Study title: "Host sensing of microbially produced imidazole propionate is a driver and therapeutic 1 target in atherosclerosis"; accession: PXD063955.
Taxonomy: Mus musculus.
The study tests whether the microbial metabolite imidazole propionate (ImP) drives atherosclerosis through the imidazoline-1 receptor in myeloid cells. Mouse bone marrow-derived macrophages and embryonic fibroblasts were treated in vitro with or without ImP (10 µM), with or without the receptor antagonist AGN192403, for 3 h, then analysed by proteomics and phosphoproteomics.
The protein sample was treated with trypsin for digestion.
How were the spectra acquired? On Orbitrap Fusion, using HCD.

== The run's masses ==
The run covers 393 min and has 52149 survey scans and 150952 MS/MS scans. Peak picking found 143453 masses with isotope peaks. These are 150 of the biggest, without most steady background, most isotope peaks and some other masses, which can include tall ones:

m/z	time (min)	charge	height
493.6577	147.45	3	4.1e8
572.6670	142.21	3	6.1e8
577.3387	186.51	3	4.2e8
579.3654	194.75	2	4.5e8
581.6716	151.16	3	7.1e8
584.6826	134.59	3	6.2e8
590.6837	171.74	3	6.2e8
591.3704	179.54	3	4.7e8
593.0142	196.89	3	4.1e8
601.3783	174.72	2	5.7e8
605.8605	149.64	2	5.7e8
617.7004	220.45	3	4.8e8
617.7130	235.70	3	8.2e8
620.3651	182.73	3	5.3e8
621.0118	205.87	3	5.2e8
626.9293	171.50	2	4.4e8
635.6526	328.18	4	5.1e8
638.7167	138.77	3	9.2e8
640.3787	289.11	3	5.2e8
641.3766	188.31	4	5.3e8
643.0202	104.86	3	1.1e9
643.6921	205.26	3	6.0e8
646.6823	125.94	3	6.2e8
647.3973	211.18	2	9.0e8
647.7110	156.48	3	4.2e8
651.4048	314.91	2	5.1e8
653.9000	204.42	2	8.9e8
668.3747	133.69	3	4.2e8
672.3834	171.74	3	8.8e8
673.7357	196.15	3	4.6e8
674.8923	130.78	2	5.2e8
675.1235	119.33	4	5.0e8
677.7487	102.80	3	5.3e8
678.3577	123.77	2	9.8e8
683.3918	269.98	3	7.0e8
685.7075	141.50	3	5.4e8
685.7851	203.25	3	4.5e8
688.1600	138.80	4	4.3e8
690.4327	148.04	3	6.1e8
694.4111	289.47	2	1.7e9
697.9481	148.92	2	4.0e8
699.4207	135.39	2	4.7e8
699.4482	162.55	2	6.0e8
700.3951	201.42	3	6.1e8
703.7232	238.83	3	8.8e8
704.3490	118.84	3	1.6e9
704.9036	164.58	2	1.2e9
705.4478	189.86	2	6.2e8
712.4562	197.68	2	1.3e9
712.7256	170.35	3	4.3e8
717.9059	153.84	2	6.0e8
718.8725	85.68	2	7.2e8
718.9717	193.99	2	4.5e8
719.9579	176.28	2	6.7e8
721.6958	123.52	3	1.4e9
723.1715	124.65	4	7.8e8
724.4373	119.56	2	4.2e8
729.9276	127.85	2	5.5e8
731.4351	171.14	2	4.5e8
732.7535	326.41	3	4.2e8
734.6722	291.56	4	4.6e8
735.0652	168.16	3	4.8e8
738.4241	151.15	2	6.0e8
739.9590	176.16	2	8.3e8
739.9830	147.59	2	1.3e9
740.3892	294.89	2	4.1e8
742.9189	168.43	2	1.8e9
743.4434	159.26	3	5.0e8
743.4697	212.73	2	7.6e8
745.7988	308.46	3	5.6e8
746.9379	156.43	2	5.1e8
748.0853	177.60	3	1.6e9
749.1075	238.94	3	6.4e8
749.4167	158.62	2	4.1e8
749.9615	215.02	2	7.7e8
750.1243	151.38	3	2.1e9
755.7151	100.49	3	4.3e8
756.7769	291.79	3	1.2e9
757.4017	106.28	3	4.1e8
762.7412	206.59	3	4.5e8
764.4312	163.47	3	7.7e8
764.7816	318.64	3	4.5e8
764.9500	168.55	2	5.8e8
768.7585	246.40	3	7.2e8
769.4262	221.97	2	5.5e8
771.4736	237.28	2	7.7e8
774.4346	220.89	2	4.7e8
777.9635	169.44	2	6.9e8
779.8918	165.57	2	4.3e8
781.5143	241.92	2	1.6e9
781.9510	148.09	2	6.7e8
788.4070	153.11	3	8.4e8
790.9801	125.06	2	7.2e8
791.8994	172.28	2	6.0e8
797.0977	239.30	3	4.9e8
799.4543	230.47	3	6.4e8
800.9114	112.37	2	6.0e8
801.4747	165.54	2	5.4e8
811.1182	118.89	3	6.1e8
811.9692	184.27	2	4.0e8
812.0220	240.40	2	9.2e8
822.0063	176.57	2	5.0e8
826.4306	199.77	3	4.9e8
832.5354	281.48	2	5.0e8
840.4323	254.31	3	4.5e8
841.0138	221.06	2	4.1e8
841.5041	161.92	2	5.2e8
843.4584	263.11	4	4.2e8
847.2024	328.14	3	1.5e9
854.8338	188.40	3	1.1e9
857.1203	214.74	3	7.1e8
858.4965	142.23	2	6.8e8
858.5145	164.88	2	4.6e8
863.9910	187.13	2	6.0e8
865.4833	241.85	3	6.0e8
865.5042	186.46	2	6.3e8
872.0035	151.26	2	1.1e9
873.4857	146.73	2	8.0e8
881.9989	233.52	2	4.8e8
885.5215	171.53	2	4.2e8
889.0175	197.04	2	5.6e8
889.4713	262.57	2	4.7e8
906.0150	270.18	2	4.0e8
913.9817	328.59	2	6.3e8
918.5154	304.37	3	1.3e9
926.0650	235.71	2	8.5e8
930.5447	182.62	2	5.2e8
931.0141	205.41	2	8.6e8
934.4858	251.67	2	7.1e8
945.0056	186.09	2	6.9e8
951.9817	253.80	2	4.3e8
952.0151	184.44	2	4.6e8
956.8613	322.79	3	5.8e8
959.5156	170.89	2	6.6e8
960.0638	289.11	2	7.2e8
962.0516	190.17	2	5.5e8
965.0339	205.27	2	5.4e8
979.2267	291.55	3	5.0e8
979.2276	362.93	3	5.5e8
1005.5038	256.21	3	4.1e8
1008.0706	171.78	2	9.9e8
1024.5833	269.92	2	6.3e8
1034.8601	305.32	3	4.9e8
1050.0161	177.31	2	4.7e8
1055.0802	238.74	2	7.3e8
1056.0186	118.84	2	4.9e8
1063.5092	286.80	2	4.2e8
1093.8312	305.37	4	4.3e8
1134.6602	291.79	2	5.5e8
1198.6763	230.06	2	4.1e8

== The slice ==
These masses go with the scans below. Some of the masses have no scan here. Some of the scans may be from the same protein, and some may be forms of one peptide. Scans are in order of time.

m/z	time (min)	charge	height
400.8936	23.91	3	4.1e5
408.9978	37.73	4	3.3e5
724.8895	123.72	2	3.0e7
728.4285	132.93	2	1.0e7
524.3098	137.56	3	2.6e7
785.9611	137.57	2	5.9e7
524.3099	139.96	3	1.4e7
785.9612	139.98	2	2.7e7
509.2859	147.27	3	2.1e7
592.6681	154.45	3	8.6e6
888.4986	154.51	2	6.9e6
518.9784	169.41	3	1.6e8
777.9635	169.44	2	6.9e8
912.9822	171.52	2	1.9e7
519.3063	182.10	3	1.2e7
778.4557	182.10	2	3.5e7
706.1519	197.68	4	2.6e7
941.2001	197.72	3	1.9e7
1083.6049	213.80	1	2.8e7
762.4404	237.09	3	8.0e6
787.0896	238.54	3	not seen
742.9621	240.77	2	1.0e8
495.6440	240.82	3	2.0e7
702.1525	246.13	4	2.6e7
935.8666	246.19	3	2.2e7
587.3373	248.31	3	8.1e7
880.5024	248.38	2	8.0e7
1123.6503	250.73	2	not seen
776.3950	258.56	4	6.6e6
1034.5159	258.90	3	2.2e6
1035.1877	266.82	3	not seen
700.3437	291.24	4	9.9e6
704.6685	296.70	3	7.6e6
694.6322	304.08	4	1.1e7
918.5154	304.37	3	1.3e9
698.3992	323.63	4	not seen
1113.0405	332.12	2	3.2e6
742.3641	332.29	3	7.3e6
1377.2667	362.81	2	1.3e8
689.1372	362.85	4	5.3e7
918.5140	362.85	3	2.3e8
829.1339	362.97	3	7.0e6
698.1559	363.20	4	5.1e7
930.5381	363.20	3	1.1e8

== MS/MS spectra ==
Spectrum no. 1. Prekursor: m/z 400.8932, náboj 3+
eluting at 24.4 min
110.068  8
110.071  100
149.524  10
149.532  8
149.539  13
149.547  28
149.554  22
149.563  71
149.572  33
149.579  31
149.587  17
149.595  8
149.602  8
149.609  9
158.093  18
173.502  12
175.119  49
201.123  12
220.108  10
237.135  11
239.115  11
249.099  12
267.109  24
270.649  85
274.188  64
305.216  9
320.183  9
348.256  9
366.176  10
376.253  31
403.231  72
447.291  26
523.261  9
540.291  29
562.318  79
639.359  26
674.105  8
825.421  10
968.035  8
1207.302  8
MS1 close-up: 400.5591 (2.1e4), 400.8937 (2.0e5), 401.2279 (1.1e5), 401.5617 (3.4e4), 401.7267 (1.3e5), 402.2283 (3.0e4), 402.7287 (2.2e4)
Best hit: [TMTpro]-AADVHEVR [99%]
Fragment annotation: 110.071 [imm. H]; 270.649 [y4^2]; 562.318 [b3]; 403.231 [y3]; 274.188 [y2]; 175.119 [y1]; 376.253 [b1]; 540.291 [y4]; 639.359 [y5]; 447.291 [b2]; 267.109 [int(HE)]; 158.093 [y1-NH3]; 249.099 [int(HE-H2O)]; 237.135 [int(VH)]; 239.115 [int(HE-CO)]; 825.421 [y7]; 366.176 [int(VHE)]; 305.216 [whole tag]; 348.256 [a1]; 523.261 [y4-NH3]; 320.183 [y5^2]

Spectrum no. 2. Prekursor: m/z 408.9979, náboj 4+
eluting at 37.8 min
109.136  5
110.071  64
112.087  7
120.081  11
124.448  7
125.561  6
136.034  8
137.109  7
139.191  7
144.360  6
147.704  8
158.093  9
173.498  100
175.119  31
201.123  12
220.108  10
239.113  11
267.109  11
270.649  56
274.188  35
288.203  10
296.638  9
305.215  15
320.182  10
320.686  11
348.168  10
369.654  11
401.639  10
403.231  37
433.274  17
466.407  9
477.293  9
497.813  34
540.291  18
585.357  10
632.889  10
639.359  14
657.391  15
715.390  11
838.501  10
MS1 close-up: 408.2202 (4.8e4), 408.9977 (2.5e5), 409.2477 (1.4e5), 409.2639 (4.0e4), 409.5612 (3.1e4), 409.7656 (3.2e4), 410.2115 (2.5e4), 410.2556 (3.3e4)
Relative to scan 1, this peptide measures about 432.30 Da heavier. The peaks in common include scan 1's y1, y2, y3, y4, y4^2, y5 and y5^2.
Best hit: [TMTpro]-K[TMTpro]AADVHEVR [99%]
Fragment annotation: 110.071 [imm. H]; 270.649 [y4^2]; 403.231 [y3]; 274.188 [y2]; 497.813 [b4^2]; 175.119 [y1]; 540.291 [y4]; 305.215 [whole tag]; 639.359 [y5]; 239.113 [int(HE-CO)]; 267.109 [int(HE)]; 320.182 [y5^2]; 158.093 [y1-NH3]; 112.087 [imm. R-NH3]

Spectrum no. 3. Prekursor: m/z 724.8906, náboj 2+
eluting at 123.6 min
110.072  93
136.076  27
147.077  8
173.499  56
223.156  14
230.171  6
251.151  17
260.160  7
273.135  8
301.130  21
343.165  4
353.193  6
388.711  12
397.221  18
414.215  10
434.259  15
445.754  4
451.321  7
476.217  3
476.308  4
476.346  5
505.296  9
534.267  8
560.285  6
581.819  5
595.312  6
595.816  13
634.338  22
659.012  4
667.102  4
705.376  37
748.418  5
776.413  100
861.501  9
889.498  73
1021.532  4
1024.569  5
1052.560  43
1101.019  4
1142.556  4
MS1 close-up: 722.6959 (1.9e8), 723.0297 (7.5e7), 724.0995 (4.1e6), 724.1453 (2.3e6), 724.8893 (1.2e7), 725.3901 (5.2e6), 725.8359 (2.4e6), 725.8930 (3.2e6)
Best hit: [TMTpro]-EAEAAIYHLQ [99%]
Fragment annotation: 776.413 [b5]; 110.072 [imm. H]; 889.498 [b6]; 1052.560 [b7]; 705.376 [b4]; 136.076 [imm. Y]; 634.338 [b3]; 301.130 [int(YH)]; 397.221 [y3]; 251.151 [int(HL)]; 434.259 [b1]; 223.156 [int(HL-CO)]; 414.215 [int(IYH)]; 505.296 [b2]; 861.501 [a6]; 273.135 [int(YH-CO)]; 147.077 [y1]; 260.160 [y2]; 595.312 [b8^2]; 560.285 [y4]; 1024.569 [a7]; 748.418 [a5]; 343.165 [int(AEAA)]

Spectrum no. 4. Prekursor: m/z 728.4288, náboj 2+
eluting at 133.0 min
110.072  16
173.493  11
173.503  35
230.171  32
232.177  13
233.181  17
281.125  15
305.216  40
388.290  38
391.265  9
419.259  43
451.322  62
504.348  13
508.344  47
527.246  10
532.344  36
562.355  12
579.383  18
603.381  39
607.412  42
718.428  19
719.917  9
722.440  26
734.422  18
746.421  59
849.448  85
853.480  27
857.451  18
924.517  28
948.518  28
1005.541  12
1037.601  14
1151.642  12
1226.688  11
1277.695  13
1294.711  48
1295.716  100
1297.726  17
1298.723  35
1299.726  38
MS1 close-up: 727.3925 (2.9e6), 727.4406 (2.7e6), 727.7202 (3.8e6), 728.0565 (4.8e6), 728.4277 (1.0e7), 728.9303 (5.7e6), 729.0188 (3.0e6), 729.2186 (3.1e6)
Best hit: [TMTpro]-NLAMDVGK[TMTpro] [99%]
Fragment annotation: 849.448 [b5]; 451.322 [y1]; 508.344 [y2]; 419.259 [b1]; 607.412 [y3]; 305.216 [whole tag]; 603.381 [b3]; 532.344 [b2]; 924.517 [y6]; 948.518 [b6]; 853.480 [y5]; 722.440 [y4]; 734.422 [b4]; 1037.601 [y7]; 504.348 [a2]; 1005.541 [b7]; 391.265 [a1]; 719.917 [precursor-NH3^2]

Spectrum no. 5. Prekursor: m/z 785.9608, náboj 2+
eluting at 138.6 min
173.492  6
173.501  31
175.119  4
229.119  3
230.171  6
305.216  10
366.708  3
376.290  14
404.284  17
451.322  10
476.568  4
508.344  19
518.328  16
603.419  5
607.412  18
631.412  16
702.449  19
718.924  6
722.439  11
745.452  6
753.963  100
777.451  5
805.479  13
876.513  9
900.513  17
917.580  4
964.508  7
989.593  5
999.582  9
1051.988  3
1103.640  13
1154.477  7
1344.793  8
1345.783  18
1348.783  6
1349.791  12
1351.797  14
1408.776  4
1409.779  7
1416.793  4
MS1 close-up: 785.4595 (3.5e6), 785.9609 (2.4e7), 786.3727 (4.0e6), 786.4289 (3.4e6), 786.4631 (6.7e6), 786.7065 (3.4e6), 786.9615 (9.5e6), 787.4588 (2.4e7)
Relative to scan 4, this peptide measures about 115.06 Da heavier. The peaks in common include scan 4's y1, y2, y3 and y4. Shifted by that mass: that scan's b5 to 964.508 (b6 here).
Best hit: [TMTpro]-VNLAM[Oxidation]DVGK[TMTpro] [99%]
Fragment annotation: 753.963 [precursor-CH4SO^2]; 508.344 [y2]; 702.449 [b4]; 607.412 [y3]; 404.284 [b1]; 900.513 [b6-CH4SO]; 518.328 [b2]; 631.412 [b3]; 376.290 [a1]; 1103.640 [y8-CH4SO]; 805.479 [y5-CH4SO]; 722.439 [y4]; 305.216 [whole tag]; 451.322 [y1]; 999.582 [b7-CH4SO]; 876.513 [y6-CH4SO]; 964.508 [b6]; 603.419 [a3]; 989.593 [y7-CH4SO]; 777.451 [precursor-NH3^2]

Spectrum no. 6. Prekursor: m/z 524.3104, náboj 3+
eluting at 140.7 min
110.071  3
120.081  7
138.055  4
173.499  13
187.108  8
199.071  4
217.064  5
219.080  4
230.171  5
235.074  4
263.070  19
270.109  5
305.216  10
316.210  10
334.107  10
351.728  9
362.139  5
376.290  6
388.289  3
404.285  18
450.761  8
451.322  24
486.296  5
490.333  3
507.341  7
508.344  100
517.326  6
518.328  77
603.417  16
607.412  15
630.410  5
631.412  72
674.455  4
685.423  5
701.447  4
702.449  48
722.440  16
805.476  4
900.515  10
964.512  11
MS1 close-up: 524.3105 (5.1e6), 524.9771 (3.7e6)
The same neutral mass as scan 5, in a different charge state, but 2 min later. Recurring here: scan 5's b2, b3, b4, b6, y1, y2, y3 and y4.
Best hit: [TMTpro]-VNLAM[Oxidation]DVGK[TMTpro] [99%]
Fragment annotation: 508.344 [y2]; 518.328 [b2]; 631.412 [b3]; 702.449 [b4]; 451.322 [y1]; 263.070 [int(M[Oxidation]D)]; 404.285 [b1]; 722.440 [y4]; 603.417 [a3]; 607.412 [y3]; 964.512 [b6]; 900.515 [b6-CH4SO]; 334.107 [int(AM[Oxidation]D)]; 305.216 [whole tag]; 376.290 [a1]; 685.423 [b4-NH3]; 362.139 [int(M[Oxidation]DV)]; 219.080 [int(AM[Oxidation])]; 805.476 [y5-CH4SO]; 674.455 [a4]; 235.074 [int(M[Oxidation]D-CO)]; 490.333 [a2]

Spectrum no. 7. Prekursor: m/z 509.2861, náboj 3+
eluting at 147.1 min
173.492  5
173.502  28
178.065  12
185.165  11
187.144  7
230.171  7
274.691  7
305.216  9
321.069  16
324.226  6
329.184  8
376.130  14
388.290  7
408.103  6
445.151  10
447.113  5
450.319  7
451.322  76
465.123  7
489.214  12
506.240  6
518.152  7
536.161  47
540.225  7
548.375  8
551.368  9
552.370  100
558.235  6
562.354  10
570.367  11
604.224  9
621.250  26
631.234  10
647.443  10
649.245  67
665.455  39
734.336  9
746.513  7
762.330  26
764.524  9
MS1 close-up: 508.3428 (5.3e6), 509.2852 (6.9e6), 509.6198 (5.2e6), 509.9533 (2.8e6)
Best hit: C[Carbamidomethyl]C[Carbamidomethyl]SGAIIVLTK[TMTpro] [99%]
Fragment annotation: 552.370 [y2]; 451.322 [y1]; 649.245 [b6]; 536.161 [b5]; 665.455 [y3]; 762.330 [b7]; 621.250 [a6]; 321.069 [b2]; 376.130 [int(C[Carbamidomethyl]SGA)]; 647.443 [y3-H2O]; 631.234 [b6-H2O]; 551.368 [y8-NH3^2]; 734.336 [a7]; 764.524 [y4]; 305.216 [whole tag]; 329.184 [int(SGAI)]; 465.123 [b4]; 746.513 [y4-H2O]; 518.152 [b5-H2O]; 324.226 [y3-H2O^2]; 408.103 [b3]; 447.113 [b4-H2O]

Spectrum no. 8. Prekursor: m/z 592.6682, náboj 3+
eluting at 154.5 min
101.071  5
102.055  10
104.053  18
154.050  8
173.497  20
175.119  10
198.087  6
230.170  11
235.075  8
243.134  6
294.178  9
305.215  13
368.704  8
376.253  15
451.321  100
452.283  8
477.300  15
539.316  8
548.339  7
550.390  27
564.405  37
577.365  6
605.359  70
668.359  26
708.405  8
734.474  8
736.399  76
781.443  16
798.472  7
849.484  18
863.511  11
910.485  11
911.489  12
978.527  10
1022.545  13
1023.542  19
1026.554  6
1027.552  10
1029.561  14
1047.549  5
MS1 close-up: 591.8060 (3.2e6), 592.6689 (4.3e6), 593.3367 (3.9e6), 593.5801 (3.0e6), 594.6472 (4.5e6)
Best hit: [TMTpro]-ATQMLESM[Oxidation]IK[TMTpro] [99%]
Fragment annotation: 451.321 [y1]; 736.399 [b4]; 605.359 [b3]; 564.405 [y2]; 104.053 [imm. M]; 849.484 [b5]; 781.443 [y4-NH3]; 376.253 [b1]; 477.300 [b2]; 305.215 [whole tag]; 911.489 [y5-NH3 M+1]; 910.485 [y5-NH3]; 102.055 [imm. E]; 978.527 [b6]; 708.405 [a4]; 734.474 [y4-CH4SO]; 235.075 [int(SM[Oxidation])]; 798.472 [y4]; 577.365 [a3]; 243.134 [int(LE)]; 1047.549 [b7-H2O]; 101.071 [imm. Q]

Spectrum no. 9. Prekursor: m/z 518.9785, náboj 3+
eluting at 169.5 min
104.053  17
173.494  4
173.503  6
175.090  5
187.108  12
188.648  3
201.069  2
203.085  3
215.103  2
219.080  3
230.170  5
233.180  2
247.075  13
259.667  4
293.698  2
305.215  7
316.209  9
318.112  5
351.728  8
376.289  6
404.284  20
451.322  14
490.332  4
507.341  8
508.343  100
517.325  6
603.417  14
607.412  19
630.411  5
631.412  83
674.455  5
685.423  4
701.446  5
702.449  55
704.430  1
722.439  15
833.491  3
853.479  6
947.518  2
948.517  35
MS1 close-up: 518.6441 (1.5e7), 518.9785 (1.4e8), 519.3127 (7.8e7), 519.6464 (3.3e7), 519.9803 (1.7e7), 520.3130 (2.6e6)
Against scan 5, the neutral mass is about 15.99 Da lighter. The peaks in common include scan 5's b1, b3, b4, y1, y2, y3 and y4. Moved by the same mass: scan 5's b6 to 948.517.
Best hit: [TMTpro]-VNLAMDVGK[TMTpro] [99%]
Fragment annotation: 508.343 [y2]; 631.412 [b3]; 702.449 [b4]; 948.517 [b6]; 404.284 [b1]; 607.412 [y3]; 104.053 [imm. M]; 722.439 [y4]; 603.417 [a3]; 451.322 [y1]; 247.075 [int(MD)]; 187.108 [int(DV-CO)]; 305.215 [whole tag]; 853.479 [y5]; 376.289 [a1]; 318.112 [int(AMD)]; 175.090 [int(AM-CO)]; 674.455 [a4]; 490.332 [a2]; 685.423 [b4-NH3]; 833.491 [b5]; 203.085 [int(AM)]; 219.080 [int(MD-CO)]; 215.103 [int(DV)]; 704.430 [y4-H2O]

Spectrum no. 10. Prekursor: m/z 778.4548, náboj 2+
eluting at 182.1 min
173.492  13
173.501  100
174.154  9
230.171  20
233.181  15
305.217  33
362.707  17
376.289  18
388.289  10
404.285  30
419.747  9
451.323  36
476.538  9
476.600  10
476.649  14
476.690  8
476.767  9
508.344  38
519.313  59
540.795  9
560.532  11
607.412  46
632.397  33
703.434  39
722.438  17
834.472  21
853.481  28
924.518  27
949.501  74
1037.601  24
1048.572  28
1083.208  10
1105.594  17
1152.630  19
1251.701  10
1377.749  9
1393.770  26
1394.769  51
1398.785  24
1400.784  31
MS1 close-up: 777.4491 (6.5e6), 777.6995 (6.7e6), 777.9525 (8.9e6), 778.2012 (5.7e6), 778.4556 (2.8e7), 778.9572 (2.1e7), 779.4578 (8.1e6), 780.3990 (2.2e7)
Relative to scan 9, this peptide measures about 0.98 Da heavier. Shared peaks include scan 9's b1, y1, y2, y3, y4 and y5. Shifted by that mass: scan 9's b3 to 632.397, b4 to 703.434, b5 to 834.472, b6 to 949.501.
Best hit: [TMTpro]-VN[Deamidated]LAMDVGK[TMTpro] [99%]
Fragment annotation: 949.501 [b6]; 519.313 [b2]; 607.412 [y3]; 703.434 [b4]; 508.344 [y2]; 451.323 [y1]; 305.217 [whole tag]; 632.397 [b3]; 404.285 [b1]; 853.481 [y5]; 1048.572 [b7]; 924.518 [y6]; 1037.601 [y7]; 834.472 [b5]; 1152.630 [y8]; 376.289 [a1]; 1105.594 [b8]; 722.438 [y4]

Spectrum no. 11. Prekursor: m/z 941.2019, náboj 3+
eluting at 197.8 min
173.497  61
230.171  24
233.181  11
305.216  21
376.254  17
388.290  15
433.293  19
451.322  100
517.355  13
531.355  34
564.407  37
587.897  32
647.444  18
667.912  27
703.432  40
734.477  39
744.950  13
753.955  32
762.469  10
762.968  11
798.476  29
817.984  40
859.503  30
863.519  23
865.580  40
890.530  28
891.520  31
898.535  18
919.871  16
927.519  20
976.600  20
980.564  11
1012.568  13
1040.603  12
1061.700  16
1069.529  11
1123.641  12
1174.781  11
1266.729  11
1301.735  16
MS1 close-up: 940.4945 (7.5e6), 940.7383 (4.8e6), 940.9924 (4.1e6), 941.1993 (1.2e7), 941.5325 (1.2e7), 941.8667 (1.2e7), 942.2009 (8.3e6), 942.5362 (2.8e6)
Against scan 8, the neutral mass is about 1045.60 Da heavier. Recurring here: that scan's b1, y1, y2 and y4.
Best hit: [TMTpro]-AGK[TMTpro]PVIC[Carbamidomethyl]ATQM[Oxidation]LESM[Oxidation]IK[TMTpro] [99%]
Fragment annotation: 451.322 [y1]; 817.984 [b10^2]; 703.432 [b8^2]; 865.580 [b3]; 734.477 [y4-CH4SO]; 564.407 [y2]; 531.355 [b5^2]; 753.955 [b9^2]; 587.897 [b6^2]; 798.476 [y4]; 667.912 [b7^2]; 863.519 [y5-CH4SO]; 305.216 [whole tag]; 927.519 [y5]; 976.600 [y6-CH4SO]; 433.293 [b3^2]; 647.444 [y3-CH4SO]; 376.254 [b1]; 919.871 [precursor-CH4SO^3]; 1061.700 [b5]; 1012.568 [b13^2]; 744.950 [b9-H2O^2]; 1040.603 [y6]; 1123.641 [y7-CH4SO]; 1174.781 [b6]

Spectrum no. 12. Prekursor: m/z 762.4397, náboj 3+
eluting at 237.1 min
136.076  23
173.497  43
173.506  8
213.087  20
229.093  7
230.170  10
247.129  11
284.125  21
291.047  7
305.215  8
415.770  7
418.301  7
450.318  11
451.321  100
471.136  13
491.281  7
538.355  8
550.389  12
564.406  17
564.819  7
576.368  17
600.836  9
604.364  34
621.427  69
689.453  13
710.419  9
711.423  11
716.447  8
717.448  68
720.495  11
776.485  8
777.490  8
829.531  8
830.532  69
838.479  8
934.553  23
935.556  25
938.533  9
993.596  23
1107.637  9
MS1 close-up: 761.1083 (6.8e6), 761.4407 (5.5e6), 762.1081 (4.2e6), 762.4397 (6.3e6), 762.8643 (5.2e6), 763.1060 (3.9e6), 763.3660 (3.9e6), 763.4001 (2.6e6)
Best hit: [TMTpro]-EGLLLYNTENNVGLK[TMTpro] [99%]
Fragment annotation: 451.321 [y1]; 830.532 [b5]; 621.427 [y3]; 717.448 [b4]; 604.364 [b3]; 993.596 [b6]; 136.076 [imm. Y]; 576.368 [a3]; 564.406 [y2]; 720.495 [y4]; 1107.637 [b7]; 305.215 [whole tag]; 229.093 [int(NN)]; 491.281 [b2]
Further peaks fit a co-eluting peptide: [TMTpro]-AVTISGTPDAIIQC[Carbamidomethyl]VK[TMTpro]/3 at m/z 761.11, with 550.389 [y2]; 689.453 [b4]; 710.419 [y3]; 776.485 [b5]; 838.479 [y4]; 934.553 [b7]

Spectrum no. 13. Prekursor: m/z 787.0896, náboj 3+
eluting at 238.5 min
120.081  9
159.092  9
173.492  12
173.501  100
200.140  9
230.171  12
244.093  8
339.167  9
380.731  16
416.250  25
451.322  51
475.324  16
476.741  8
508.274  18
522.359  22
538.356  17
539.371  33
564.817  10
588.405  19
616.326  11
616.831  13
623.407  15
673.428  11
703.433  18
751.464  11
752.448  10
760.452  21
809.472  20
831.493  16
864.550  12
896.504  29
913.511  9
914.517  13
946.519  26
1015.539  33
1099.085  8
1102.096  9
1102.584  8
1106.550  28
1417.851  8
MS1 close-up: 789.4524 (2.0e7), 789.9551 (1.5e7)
Best hit: [TMTpro]-AVLDGADC[Carbamidomethyl]IMLSGETAK[TMTpro] [99%]
Fragment annotation: 451.322 [y1]; 896.504 [y6]; 1106.550 [b8]; 946.519 [b7]; 522.359 [y2]; 760.452 [b5]; 809.472 [y5]; 588.405 [b3]; 703.433 [b4]; 475.324 [b2]; 831.493 [b6]; 623.407 [y3]; 752.448 [y4]; 244.093 [int(DGA)]

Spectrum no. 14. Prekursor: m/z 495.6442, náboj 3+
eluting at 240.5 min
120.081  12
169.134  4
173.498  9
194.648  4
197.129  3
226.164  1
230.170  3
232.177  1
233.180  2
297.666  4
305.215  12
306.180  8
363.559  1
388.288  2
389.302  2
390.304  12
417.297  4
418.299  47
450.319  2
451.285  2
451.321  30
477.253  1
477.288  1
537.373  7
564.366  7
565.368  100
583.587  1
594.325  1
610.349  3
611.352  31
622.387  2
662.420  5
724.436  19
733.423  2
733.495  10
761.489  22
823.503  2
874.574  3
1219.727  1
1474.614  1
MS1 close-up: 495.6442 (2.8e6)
Best hit: [TMTpro]-IFPVLC[Carbamidomethyl]K[TMTpro] [99%]
Fragment annotation: 565.368 [b2]; 418.299 [b1]; 611.352 [y2]; 451.321 [y1]; 761.489 [b4]; 724.436 [y3]; 305.215 [whole tag]; 120.081 [imm. F]; 390.304 [a1]; 733.495 [a4]; 306.180 [y2^2]; 537.373 [a2]; 662.420 [b3]; 169.134 [int(PV-CO)]; 297.666 [y2-NH3^2]; 197.129 [int(PV)]; 874.574 [b5]; 823.503 [y4]; 594.325 [y2-NH3]; 226.164 [y1^2]

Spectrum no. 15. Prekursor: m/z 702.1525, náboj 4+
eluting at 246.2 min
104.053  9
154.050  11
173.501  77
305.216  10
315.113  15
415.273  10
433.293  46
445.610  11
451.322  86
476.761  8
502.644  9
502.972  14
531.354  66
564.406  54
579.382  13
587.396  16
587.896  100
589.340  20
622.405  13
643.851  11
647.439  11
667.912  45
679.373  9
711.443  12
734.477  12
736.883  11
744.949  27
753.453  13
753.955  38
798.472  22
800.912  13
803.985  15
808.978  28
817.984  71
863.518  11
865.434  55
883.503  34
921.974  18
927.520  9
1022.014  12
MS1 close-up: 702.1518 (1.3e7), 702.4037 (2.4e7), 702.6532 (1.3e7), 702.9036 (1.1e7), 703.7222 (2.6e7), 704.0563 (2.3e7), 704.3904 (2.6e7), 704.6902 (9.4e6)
Relative to scan 11, this peptide measures about 16.00 Da lighter. Shared peaks include scan 11's b6^2, b7^2, b9^2, b10^2, y1, y2, y4 and y5.
Best hit: [TMTpro]-AGK[TMTpro]PVIC[Carbamidomethyl]ATQMLESM[Oxidation]IK[TMTpro] [99%]
Fragment annotation: 587.896 [b6^2]; 451.322 [y1]; 817.984 [b10^2]; 531.354 [b5^2]; 564.406 [y2]; 433.293 [b3^2]; 667.912 [b7^2]; 753.955 [b9^2]; 883.503 [b11^2]; 808.978 [b10-H2O^2]; 744.949 [b9-H2O^2]; 798.472 [y4]; 579.382 [b6-NH3^2]; 734.477 [y4-CH4SO]; 711.443 [y3]; 863.518 [y5-CH4SO]; 647.439 [y3-CH4SO]; 305.216 [whole tag]; 927.520 [y5]; 104.053 [imm. M]

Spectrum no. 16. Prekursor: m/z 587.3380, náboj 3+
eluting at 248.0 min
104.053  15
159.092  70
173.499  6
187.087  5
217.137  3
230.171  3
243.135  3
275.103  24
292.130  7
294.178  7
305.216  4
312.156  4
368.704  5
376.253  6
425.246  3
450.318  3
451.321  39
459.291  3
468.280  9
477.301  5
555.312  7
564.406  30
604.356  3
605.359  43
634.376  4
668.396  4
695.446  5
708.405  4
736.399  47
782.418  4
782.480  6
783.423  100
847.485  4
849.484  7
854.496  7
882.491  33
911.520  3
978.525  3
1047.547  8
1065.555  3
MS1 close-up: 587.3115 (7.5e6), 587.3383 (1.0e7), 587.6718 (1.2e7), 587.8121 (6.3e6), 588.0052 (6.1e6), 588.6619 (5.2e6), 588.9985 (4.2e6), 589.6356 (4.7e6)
Relative to scan 8, this peptide measures about 15.99 Da lighter. The peaks in common include that scan's b1, b2, b3, b4, b5, b6, y1 and y2. Shifted by that mass: that scan's y4 to 782.480.
Best hit: [TMTpro]-ATQMLESMIK[TMTpro] [99%]
Fragment annotation: 736.399 [b4]; 605.359 [b3]; 451.321 [y1]; 564.406 [y2]; 104.053 [imm. M]; 1047.547 [b7-H2O]; 849.484 [b5]; 376.253 [b1]; 782.480 [y4]; 477.301 [b2]; 695.446 [y3]; 708.405 [a4]; 305.216 [whole tag]; 243.135 [int(LE)]; 978.525 [b6]; 911.520 [y5]; 459.291 [b2-H2O]; 1065.555 [b7]

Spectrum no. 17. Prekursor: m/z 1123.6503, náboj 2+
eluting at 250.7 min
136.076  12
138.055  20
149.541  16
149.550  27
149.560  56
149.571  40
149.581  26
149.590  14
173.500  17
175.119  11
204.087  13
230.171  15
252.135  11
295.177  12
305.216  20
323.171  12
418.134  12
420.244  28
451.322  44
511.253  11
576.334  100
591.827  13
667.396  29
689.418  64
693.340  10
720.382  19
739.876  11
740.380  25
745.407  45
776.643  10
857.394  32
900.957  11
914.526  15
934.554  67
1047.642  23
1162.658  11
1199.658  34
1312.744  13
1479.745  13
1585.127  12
Best hit: [TMTpro]-GVN[Deamidated]LPGAAVDLPAVSEK[TMTpro] [95%]
Fragment annotation: 576.334 [b3]; 934.554 [y6]; 689.418 [b4]; 451.322 [y1]; 1199.658 [b10]; 667.396 [y3]; 1047.642 [y7]; 305.216 [whole tag]; 914.526 [b7]; 1312.744 [b11]; 511.253 [int(PGAAVD)]; 1162.658 [y8]

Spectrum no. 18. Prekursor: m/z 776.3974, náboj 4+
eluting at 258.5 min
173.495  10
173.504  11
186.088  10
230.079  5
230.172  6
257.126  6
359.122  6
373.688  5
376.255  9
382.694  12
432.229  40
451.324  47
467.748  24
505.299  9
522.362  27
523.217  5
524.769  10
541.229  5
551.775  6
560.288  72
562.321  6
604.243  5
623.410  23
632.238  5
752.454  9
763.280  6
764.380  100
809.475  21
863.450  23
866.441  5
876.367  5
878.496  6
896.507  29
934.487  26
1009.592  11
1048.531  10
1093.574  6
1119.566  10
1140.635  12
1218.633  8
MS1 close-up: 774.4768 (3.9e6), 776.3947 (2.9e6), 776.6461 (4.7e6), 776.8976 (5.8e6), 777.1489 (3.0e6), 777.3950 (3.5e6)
Against scan 13, this peptide measures about 743.31 Da heavier. Recurring here: that scan's y1, y2, y3, y4, y5 and y6. Moved by the same mass: that scan's b2 to 1218.633 (b10 here).
Best hit: [TMTpro]-AEGSDVANAVLDGADC[Carbamidomethyl]IMLSGETAK[TMTpro] [99%]
Fragment annotation: 764.380 [b5]; 451.324 [y1]; 896.507 [y6]; 522.362 [y2]; 934.487 [b7]; 863.450 [b6]; 623.410 [y3]; 809.475 [y5]; 1140.635 [y8]; 1009.592 [y7]; 186.088 [int(AN)]; 1119.566 [b9]; 1048.531 [b8]; 505.299 [b2]; 376.255 [b1]; 752.454 [y4]; 1218.633 [b10]; 359.122 [int(DGAD)]; 878.496 [y6-H2O]; 562.321 [b3]; 257.126 [int(ANA)]

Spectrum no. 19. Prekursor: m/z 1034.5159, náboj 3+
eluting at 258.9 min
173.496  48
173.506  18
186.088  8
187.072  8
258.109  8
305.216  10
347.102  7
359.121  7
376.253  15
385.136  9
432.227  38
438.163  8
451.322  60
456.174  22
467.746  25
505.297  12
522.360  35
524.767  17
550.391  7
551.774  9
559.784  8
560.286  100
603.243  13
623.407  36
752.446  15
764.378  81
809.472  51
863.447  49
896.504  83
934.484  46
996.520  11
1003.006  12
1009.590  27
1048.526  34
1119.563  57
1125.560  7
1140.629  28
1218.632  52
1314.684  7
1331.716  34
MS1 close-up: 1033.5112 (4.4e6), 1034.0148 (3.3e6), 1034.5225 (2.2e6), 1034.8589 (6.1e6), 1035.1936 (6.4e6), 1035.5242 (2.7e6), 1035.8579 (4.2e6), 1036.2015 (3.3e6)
Best hit: unknown

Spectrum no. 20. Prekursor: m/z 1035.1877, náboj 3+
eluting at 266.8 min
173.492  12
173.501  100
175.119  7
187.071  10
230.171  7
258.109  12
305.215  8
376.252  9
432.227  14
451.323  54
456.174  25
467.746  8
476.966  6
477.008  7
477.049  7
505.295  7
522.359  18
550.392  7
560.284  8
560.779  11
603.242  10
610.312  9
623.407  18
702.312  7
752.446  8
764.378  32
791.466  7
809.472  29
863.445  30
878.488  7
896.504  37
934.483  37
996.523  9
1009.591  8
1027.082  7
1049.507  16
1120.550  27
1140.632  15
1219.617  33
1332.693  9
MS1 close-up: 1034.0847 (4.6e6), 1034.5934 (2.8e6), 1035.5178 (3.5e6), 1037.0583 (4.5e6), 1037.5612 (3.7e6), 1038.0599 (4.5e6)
Against scan 18, this peptide measures about 0.98 Da heavier. Shared peaks include scan 18's y1, y2, y3, y4, y5, y6, y7 and y8. Moved by the same mass: that scan's b8 to 1049.507, b9 to 1120.550, b10 to 1219.617.
Best hit: [TMTpro]-AEGSDVAN[Deamidated]AVLDGADC[Carbamidomethyl]IMLSGETAK[TMTpro] [99%]
Fragment annotation: 451.323 [y1]; 896.504 [y6]; 934.483 [b7]; 1219.617 [b10]; 764.378 [b5]; 863.445 [b6]; 809.472 [y5]; 1120.550 [b9]; 623.407 [y3]; 522.359 [y2]; 1049.507 [b8]; 1140.632 [y8]; 258.109 [int(AN[Deamidated]A)]; 187.071 [int(EG)]; 1332.693 [b11]; 376.252 [b1]; 1009.591 [y7]; 752.446 [y4]; 305.215 [whole tag]; 878.488 [y6-H2O]; 505.295 [b2]; 791.466 [y5-H2O]

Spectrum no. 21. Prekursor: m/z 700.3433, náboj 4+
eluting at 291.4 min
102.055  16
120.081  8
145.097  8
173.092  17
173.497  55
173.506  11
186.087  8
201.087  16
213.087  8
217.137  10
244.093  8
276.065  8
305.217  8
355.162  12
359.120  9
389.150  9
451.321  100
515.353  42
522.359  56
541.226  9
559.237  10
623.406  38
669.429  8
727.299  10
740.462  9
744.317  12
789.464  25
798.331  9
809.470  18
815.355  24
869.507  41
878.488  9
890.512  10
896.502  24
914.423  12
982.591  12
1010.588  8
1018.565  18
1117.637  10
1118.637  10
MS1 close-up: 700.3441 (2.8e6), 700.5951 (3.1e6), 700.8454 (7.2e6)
Compared with scan 18, the neutral mass is about 304.22 Da lighter. Recurring here: that scan's y1, y2, y3, y5 and y6. Moved by the same mass: that scan's b2 to 201.087, b6 to 559.237, b8 to 744.317, b9 to 815.355, b10 to 914.423.
Best hit: AEGSDVANAVLDGADC[Carbamidomethyl]IMLSGETAK[TMTpro] [90%]
Fragment annotation: 451.321 [y1]; 522.359 [y2]; 623.406 [y3]; 815.355 [b9]; 896.502 [y6]; 809.470 [y5]; 173.092 [a2]; 102.055 [imm. E]; 201.087 [b2]; 914.423 [b10]; 744.317 [b8]; 559.237 [b6]; 389.150 [int(DC[Carbamidomethyl]I)]; 798.331 [b9-NH3]; 359.120 [int(DGAD)]; 541.226 [b6-H2O]; 878.488 [y6-H2O]; 186.087 [int(AN)]; 305.217 [whole tag]; 276.065 [int(DC[Carbamidomethyl])]; 244.093 [int(DGA)]

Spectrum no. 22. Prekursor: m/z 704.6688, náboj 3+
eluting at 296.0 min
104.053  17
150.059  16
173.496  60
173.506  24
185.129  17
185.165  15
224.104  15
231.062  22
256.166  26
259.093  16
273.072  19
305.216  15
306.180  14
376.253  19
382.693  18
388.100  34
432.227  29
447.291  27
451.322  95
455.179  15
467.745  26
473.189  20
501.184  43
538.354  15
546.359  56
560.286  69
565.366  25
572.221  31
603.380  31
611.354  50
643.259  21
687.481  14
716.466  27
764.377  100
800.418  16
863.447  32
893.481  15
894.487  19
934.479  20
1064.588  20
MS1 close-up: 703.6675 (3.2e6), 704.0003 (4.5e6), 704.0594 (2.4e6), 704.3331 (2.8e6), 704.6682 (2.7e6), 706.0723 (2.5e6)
Against scan 18, the neutral mass is about 990.58 Da lighter. Shared peaks include scan 18's b1, b5, b6 and b7. Shifted by that mass: that scan's y8 to 150.059 (y1 here).
Best hit: [TMTpro]-AEGSDVANAVLDGADC[Carbamidomethyl]IM [90%]
Fragment annotation: 764.377 [b5]; 863.447 [b6]; 934.479 [b7]; 376.253 [b1]; 104.053 [imm. M]; 150.059 [y1]; 305.216 [whole tag]

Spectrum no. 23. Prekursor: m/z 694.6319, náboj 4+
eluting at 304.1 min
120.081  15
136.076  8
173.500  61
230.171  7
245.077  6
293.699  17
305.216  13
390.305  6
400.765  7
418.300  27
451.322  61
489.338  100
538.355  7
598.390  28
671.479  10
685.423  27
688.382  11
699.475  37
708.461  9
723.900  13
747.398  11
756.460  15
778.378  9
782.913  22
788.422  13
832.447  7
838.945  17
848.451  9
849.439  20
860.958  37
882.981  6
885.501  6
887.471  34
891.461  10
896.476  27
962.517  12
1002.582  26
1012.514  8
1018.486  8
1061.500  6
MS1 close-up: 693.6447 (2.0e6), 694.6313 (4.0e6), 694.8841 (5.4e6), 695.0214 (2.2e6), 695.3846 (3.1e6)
Best hit: [TMTpro]-LAPITSDPTEAAAVGAVEASFK[TMTpro] with a sodium ion in place of a proton (+21.982 Da); the site is not settled [90%]
Fragment annotation: 489.338 [b2]; 451.322 [y1]; 699.475 [b4]; 887.471 [y15^2]; 598.390 [y2]; 418.300 [b1]; 685.423 [y3]; 1002.582 [b7]; 838.945 [y14^2]; 756.460 [y4]; 120.081 [imm. F]; 723.900 [y12^2]; 788.422 [y13^2]; 305.216 [whole tag]; 688.382 [y11^2]; 671.479 [a4]; 390.305 [a1]

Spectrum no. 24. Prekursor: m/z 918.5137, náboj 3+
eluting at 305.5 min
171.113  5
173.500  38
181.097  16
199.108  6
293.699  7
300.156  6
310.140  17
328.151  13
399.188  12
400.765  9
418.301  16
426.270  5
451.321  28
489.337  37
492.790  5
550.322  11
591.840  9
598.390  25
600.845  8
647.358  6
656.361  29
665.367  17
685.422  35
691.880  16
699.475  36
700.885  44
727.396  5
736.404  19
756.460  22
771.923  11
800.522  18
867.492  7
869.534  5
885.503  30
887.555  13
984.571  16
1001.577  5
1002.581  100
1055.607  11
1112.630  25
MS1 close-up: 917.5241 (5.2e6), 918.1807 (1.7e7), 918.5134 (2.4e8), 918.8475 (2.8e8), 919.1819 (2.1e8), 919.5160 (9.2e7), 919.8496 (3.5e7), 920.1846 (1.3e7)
Compared with scan 23, this peptide measures about 21.98 Da lighter. Shared peaks include scan 23's b1, b2, b4, b7, y1, y2, y3 and y4.
Best hit: [TMTpro]-LAPITSDPTEAAAVGAVEASFK[TMTpro] [99%]
Fragment annotation: 1002.581 [b7]; 489.337 [b2]; 699.475 [b4]; 685.422 [y3]; 885.503 [y5]; 451.321 [y1]; 598.390 [y2]; 1112.630 [y8]; 756.460 [y4]; 800.522 [b5]; 310.140 [int(PTE-H2O)]; 984.571 [y6]; 181.097 [int(PT-H2O)]; 418.301 [b1]; 887.555 [b6]; 328.151 [int(PTE)]; 399.188 [int(PTEA)]; 1055.607 [y7]; 867.492 [y5-H2O]; 300.156 [int(AVE)]; 199.108 [int(PT)]; 492.790 [y6^2]; 171.113 [int(AV)]

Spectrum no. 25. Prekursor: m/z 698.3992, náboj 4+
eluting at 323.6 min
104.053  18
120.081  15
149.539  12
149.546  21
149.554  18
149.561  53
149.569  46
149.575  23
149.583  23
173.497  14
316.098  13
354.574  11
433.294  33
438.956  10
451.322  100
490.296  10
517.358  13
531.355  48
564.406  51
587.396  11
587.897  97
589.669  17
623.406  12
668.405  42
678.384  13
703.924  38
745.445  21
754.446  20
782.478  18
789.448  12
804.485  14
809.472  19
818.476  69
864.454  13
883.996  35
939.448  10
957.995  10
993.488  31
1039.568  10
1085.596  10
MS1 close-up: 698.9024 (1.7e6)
Best hit: unidentified

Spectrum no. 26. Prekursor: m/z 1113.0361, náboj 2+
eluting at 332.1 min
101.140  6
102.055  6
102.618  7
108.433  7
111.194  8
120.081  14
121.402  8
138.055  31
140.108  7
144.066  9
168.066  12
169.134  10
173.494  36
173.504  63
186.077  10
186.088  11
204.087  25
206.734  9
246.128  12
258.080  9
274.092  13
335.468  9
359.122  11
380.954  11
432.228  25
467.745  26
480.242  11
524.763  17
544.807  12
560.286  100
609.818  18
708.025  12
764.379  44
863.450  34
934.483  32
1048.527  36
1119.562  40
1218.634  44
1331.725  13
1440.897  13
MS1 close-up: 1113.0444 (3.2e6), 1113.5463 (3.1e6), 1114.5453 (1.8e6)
Compared with scan 22, the neutral mass is about 113.07 Da heavier. Shared peaks include that scan's b5, b6 and b7.
Best hit: [TMTpro]-AEGSDVANAVLDGADC[Carbamidomethyl]IML [90%]
Fragment annotation: 1218.634 [b10]; 764.379 [b5]; 1119.562 [b9]; 1048.527 [b8]; 863.450 [b6]; 934.483 [b7]; 1331.725 [b11]; 359.122 [int(DGAD)]; 102.055 [imm. E]

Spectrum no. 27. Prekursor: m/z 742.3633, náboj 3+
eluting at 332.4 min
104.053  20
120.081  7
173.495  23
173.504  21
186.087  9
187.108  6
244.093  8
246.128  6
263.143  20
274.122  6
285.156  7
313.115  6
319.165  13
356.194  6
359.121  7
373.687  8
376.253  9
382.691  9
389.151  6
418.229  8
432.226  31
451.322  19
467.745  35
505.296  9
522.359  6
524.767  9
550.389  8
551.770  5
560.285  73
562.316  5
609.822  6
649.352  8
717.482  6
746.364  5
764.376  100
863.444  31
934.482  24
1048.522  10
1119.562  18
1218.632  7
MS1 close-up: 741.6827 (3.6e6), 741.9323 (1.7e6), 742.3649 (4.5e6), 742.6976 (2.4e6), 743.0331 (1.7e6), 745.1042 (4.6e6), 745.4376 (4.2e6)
Same neutral mass as scan 26, at another charge and at about the same time. Shared peaks include scan 26's b5, b6, b7, b8, b9 and b10.
Best hit: [TMTpro]-AEGSDVANAVLDGADC[Carbamidomethyl]IML [99%]
Fragment annotation: 764.376 [b5]; 863.444 [b6]; 934.482 [b7]; 104.053 [imm. M]; 263.143 [y2]; 1119.562 [b9]; 1048.522 [b8]; 376.253 [b1]; 186.087 [int(AN)]; 505.296 [b2]; 244.093 [int(DGA)]; 649.352 [b4]; 1218.632 [b10]; 285.156 [int(VAN)]; 359.121 [int(DGAD)]; 274.122 [int(C[Carbamidomethyl]I)]; 389.151 [int(DC[Carbamidomethyl]I)]; 356.194 [int(VANA)]; 246.128 [int(C[Carbamidomethyl]I-CO)]; 746.364 [b5-H2O]; 562.316 [b3]

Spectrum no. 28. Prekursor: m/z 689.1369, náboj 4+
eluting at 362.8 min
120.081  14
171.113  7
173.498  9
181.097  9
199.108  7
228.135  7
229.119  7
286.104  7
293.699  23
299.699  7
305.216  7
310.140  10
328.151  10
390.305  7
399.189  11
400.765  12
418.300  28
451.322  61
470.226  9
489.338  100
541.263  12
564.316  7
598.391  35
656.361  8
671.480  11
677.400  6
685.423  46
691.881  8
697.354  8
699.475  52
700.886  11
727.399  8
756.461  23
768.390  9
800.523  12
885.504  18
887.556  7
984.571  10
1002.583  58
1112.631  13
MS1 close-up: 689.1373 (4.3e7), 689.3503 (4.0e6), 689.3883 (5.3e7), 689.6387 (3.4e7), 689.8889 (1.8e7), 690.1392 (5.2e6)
The same neutral mass as scan 24, at another charge, but 57 min later. The peaks in common include scan 24's b7, y1, y2, y3, y4, y5, y6 and y8.
Best hit: [TMTpro]-LAPITSDPTEAAAVGAVEASFK[TMTpro] [99%]
Fragment annotation: 489.338 [b2]; 451.322 [y1]; 1002.583 [b7]; 699.475 [b4]; 685.423 [y3]; 598.391 [y2]; 418.300 [b1]; 756.461 [y4]; 885.504 [y5]; 120.081 [imm. F]; 1112.631 [y8]; 541.263 [int(PTEAAA)]; 800.523 [b5]; 399.189 [int(PTEA)]; 671.480 [a4]; 328.151 [int(PTE)]; 310.140 [int(PTE-H2O)]; 984.571 [y6]; 470.226 [int(PTEAA)]; 181.097 [int(PT-H2O)]; 229.119 [int(VE)]; 390.305 [a1]; 171.113 [int(AV)]; 199.108 [int(PT)]; 887.556 [b6]; 305.216 [whole tag]; 228.135 [int(AVG)]; 299.699 [y2^2]

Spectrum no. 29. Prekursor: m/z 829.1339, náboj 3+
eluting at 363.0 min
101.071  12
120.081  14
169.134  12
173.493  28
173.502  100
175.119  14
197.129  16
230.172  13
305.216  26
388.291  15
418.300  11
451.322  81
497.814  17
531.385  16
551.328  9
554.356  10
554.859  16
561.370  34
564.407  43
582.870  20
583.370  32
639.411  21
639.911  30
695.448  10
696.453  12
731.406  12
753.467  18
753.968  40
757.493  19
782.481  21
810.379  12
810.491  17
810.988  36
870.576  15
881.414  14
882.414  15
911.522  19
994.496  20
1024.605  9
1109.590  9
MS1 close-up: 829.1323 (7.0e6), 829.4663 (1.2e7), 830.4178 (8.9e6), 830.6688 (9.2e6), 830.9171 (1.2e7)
Compared with scan 16, this peptide measures about 725.39 Da heavier. The peaks in common include that scan's y1, y2, y3, y4 and y5.
Best hit: AGK[TMTpro]PVIC[Carbamidomethyl]ATQMLESMIK[TMTpro] [99%]
Fragment annotation: 451.322 [y1]; 564.407 [y2]; 561.370 [b3]; 305.216 [whole tag]; 782.481 [y4]; 757.493 [b5]; 911.522 [y5]; 870.576 [b6]; 101.071 [a2]; 731.406 [b11^2]; 695.448 [y3]; 1024.605 [y6]; 551.328 [b8^2]

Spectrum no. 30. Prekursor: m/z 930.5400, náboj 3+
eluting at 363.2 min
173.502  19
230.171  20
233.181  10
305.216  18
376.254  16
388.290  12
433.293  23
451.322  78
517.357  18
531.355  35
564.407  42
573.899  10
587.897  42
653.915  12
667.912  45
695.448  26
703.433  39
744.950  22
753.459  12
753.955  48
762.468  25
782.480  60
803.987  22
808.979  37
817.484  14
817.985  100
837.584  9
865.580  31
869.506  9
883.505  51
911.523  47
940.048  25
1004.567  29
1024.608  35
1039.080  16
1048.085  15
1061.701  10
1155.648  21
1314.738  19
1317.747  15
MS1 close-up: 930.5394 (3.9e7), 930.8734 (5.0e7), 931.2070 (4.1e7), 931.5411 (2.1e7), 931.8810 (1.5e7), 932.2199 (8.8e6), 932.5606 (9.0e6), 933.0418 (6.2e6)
Relative to scan 29, this peptide measures about 304.22 Da heavier. The peaks in common include scan 29's y1, y2, y3, y4, y5 and y6. Moved by the same mass, divided by the ion's charge: that scan's b3 to 865.580, b5 to 1061.701, b8^2 to 703.433, b11^2 to 883.505.
Best hit: [TMTpro]-AGK[TMTpro]PVIC[Carbamidomethyl]ATQMLESMIK[TMTpro] [99%]
Fragment annotation: 817.985 [b10^2]; 451.322 [y1]; 782.480 [y4]; 883.505 [b11^2]; 753.955 [b9^2]; 911.523 [y5]; 667.912 [b7^2]; 564.407 [y2]; 587.897 [b6^2]; 703.433 [b8^2]; 808.979 [b10-H2O^2]; 1024.608 [y6]; 531.355 [b5^2]; 865.580 [b3]; 1004.567 [b13^2]; 695.448 [y3]; 940.048 [b12^2]; 433.293 [b3^2]; 744.950 [b9-H2O^2]; 1155.648 [y7]; 305.216 [whole tag]; 1039.080 [b14-H2O^2]; 376.254 [b1]; 1048.085 [b14^2]; 1061.701 [b5]; 837.584 [a3]

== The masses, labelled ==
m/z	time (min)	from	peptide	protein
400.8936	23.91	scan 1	[TMTpro]-AADVHEVR	Pkm
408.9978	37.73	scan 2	[TMTpro]-K[TMTpro]AADVHEVR	Pkm
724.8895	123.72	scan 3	[TMTpro]-EAEAAIYHLQ	Pkm
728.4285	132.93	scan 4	[TMTpro]-NLAMDVGK[TMTpro]	Pkm
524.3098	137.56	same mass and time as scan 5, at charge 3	[TMTpro]-VNLAM[Oxidation]DVGK[TMTpro]	Pkm
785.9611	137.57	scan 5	[TMTpro]-VNLAM[Oxidation]DVGK[TMTpro]	Pkm
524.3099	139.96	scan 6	[TMTpro]-VNLAM[Oxidation]DVGK[TMTpro]	Pkm
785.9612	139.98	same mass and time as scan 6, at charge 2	[TMTpro]-VNLAM[Oxidation]DVGK[TMTpro]	Pkm
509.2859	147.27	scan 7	C[Carbamidomethyl]C[Carbamidomethyl]SGAIIVLTK[TMTpro]	Pkm
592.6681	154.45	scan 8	[TMTpro]-ATQMLESM[Oxidation]IK[TMTpro]	Pkm
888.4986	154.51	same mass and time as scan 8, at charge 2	[TMTpro]-ATQMLESM[Oxidation]IK[TMTpro]	Pkm
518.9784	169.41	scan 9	[TMTpro]-VNLAMDVGK[TMTpro]	Pkm
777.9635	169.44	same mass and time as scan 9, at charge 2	[TMTpro]-VNLAMDVGK[TMTpro]	Pkm
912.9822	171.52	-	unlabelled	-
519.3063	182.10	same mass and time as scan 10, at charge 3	[TMTpro]-VN[Deamidated]LAMDVGK[TMTpro]	Pkm
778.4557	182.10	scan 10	[TMTpro]-VN[Deamidated]LAMDVGK[TMTpro]	Pkm
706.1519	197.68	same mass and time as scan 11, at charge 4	[TMTpro]-AGK[TMTpro]PVIC[Carbamidomethyl]ATQM[Oxidation]LESM[Oxidation]IK[TMTpro]	Pkm
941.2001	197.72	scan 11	[TMTpro]-AGK[TMTpro]PVIC[Carbamidomethyl]ATQM[Oxidation]LESM[Oxidation]IK[TMTpro]	Pkm
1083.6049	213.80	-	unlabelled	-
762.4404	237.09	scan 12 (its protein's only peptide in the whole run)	[TMTpro]-EGLLLYNTENNVGLK[TMTpro]	Tspan9 (rests on one peptide)
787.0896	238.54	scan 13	[TMTpro]-AVLDGADC[Carbamidomethyl]IMLSGETAK[TMTpro]	Pkm (or a close relative)
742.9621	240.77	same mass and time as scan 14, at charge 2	[TMTpro]-IFPVLC[Carbamidomethyl]K[TMTpro]	Pkm
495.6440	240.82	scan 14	[TMTpro]-IFPVLC[Carbamidomethyl]K[TMTpro]	Pkm
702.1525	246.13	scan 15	[TMTpro]-AGK[TMTpro]PVIC[Carbamidomethyl]ATQMLESM[Oxidation]IK[TMTpro]	Pkm
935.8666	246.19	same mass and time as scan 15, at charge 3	[TMTpro]-AGK[TMTpro]PVIC[Carbamidomethyl]ATQMLESM[Oxidation]IK[TMTpro]	Pkm
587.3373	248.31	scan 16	[TMTpro]-ATQMLESMIK[TMTpro]	Pkm
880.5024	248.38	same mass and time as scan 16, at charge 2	[TMTpro]-ATQMLESMIK[TMTpro]	Pkm
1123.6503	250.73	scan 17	[TMTpro]-GVN[Deamidated]LPGAAVDLPAVSEK[TMTpro]	Pkm
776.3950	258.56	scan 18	[TMTpro]-AEGSDVANAVLDGADC[Carbamidomethyl]IMLSGETAK[TMTpro]	Pkm
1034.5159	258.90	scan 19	unlabelled	-
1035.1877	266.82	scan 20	[TMTpro]-AEGSDVAN[Deamidated]AVLDGADC[Carbamidomethyl]IMLSGETAK[TMTpro]	Pkm
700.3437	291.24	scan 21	AEGSDVANAVLDGADC[Carbamidomethyl]IMLSGETAK[TMTpro]	Pkm
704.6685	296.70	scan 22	[TMTpro]-AEGSDVANAVLDGADC[Carbamidomethyl]IM	Pkm
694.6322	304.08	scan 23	[TMTpro]-LAPITSDPTEAAAVGAVEASFK[TMTpro] + a sodium ion in place of a proton (+21.982 Da) (site open)	Pkm
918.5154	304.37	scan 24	[TMTpro]-LAPITSDPTEAAAVGAVEASFK[TMTpro]	Pkm
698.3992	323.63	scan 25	unlabelled	-
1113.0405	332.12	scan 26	[TMTpro]-AEGSDVANAVLDGADC[Carbamidomethyl]IML	Pkm
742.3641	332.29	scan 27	[TMTpro]-AEGSDVANAVLDGADC[Carbamidomethyl]IML	Pkm
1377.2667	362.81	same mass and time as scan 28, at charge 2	[TMTpro]-LAPITSDPTEAAAVGAVEASFK[TMTpro]	Pkm
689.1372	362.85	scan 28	[TMTpro]-LAPITSDPTEAAAVGAVEASFK[TMTpro]	Pkm
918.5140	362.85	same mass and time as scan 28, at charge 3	[TMTpro]-LAPITSDPTEAAAVGAVEASFK[TMTpro]	Pkm
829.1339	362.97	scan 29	AGK[TMTpro]PVIC[Carbamidomethyl]ATQMLESMIK[TMTpro]	Pkm
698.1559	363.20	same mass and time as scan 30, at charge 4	[TMTpro]-AGK[TMTpro]PVIC[Carbamidomethyl]ATQMLESMIK[TMTpro]	Pkm
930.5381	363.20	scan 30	[TMTpro]-AGK[TMTpro]PVIC[Carbamidomethyl]ATQMLESMIK[TMTpro]	Pkm

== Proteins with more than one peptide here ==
- Scans 1, 2, 3, 4, 5, 6, 7, 8, 9, 10, 11, 13, 14, 15, 16, 17, 18, 20, 21, 22, 23, 24, 26, 27, 28, 29 and 30: 15 peptides of Pyruvate kinase PKM (Pkm, P52480). These scans cover residues 208-224, 247-255, 320-336, 343-367, 384-393, 401-433, 469-475 and 490-498 of its 531 residues. 1 of the peptides could also come from a close relative.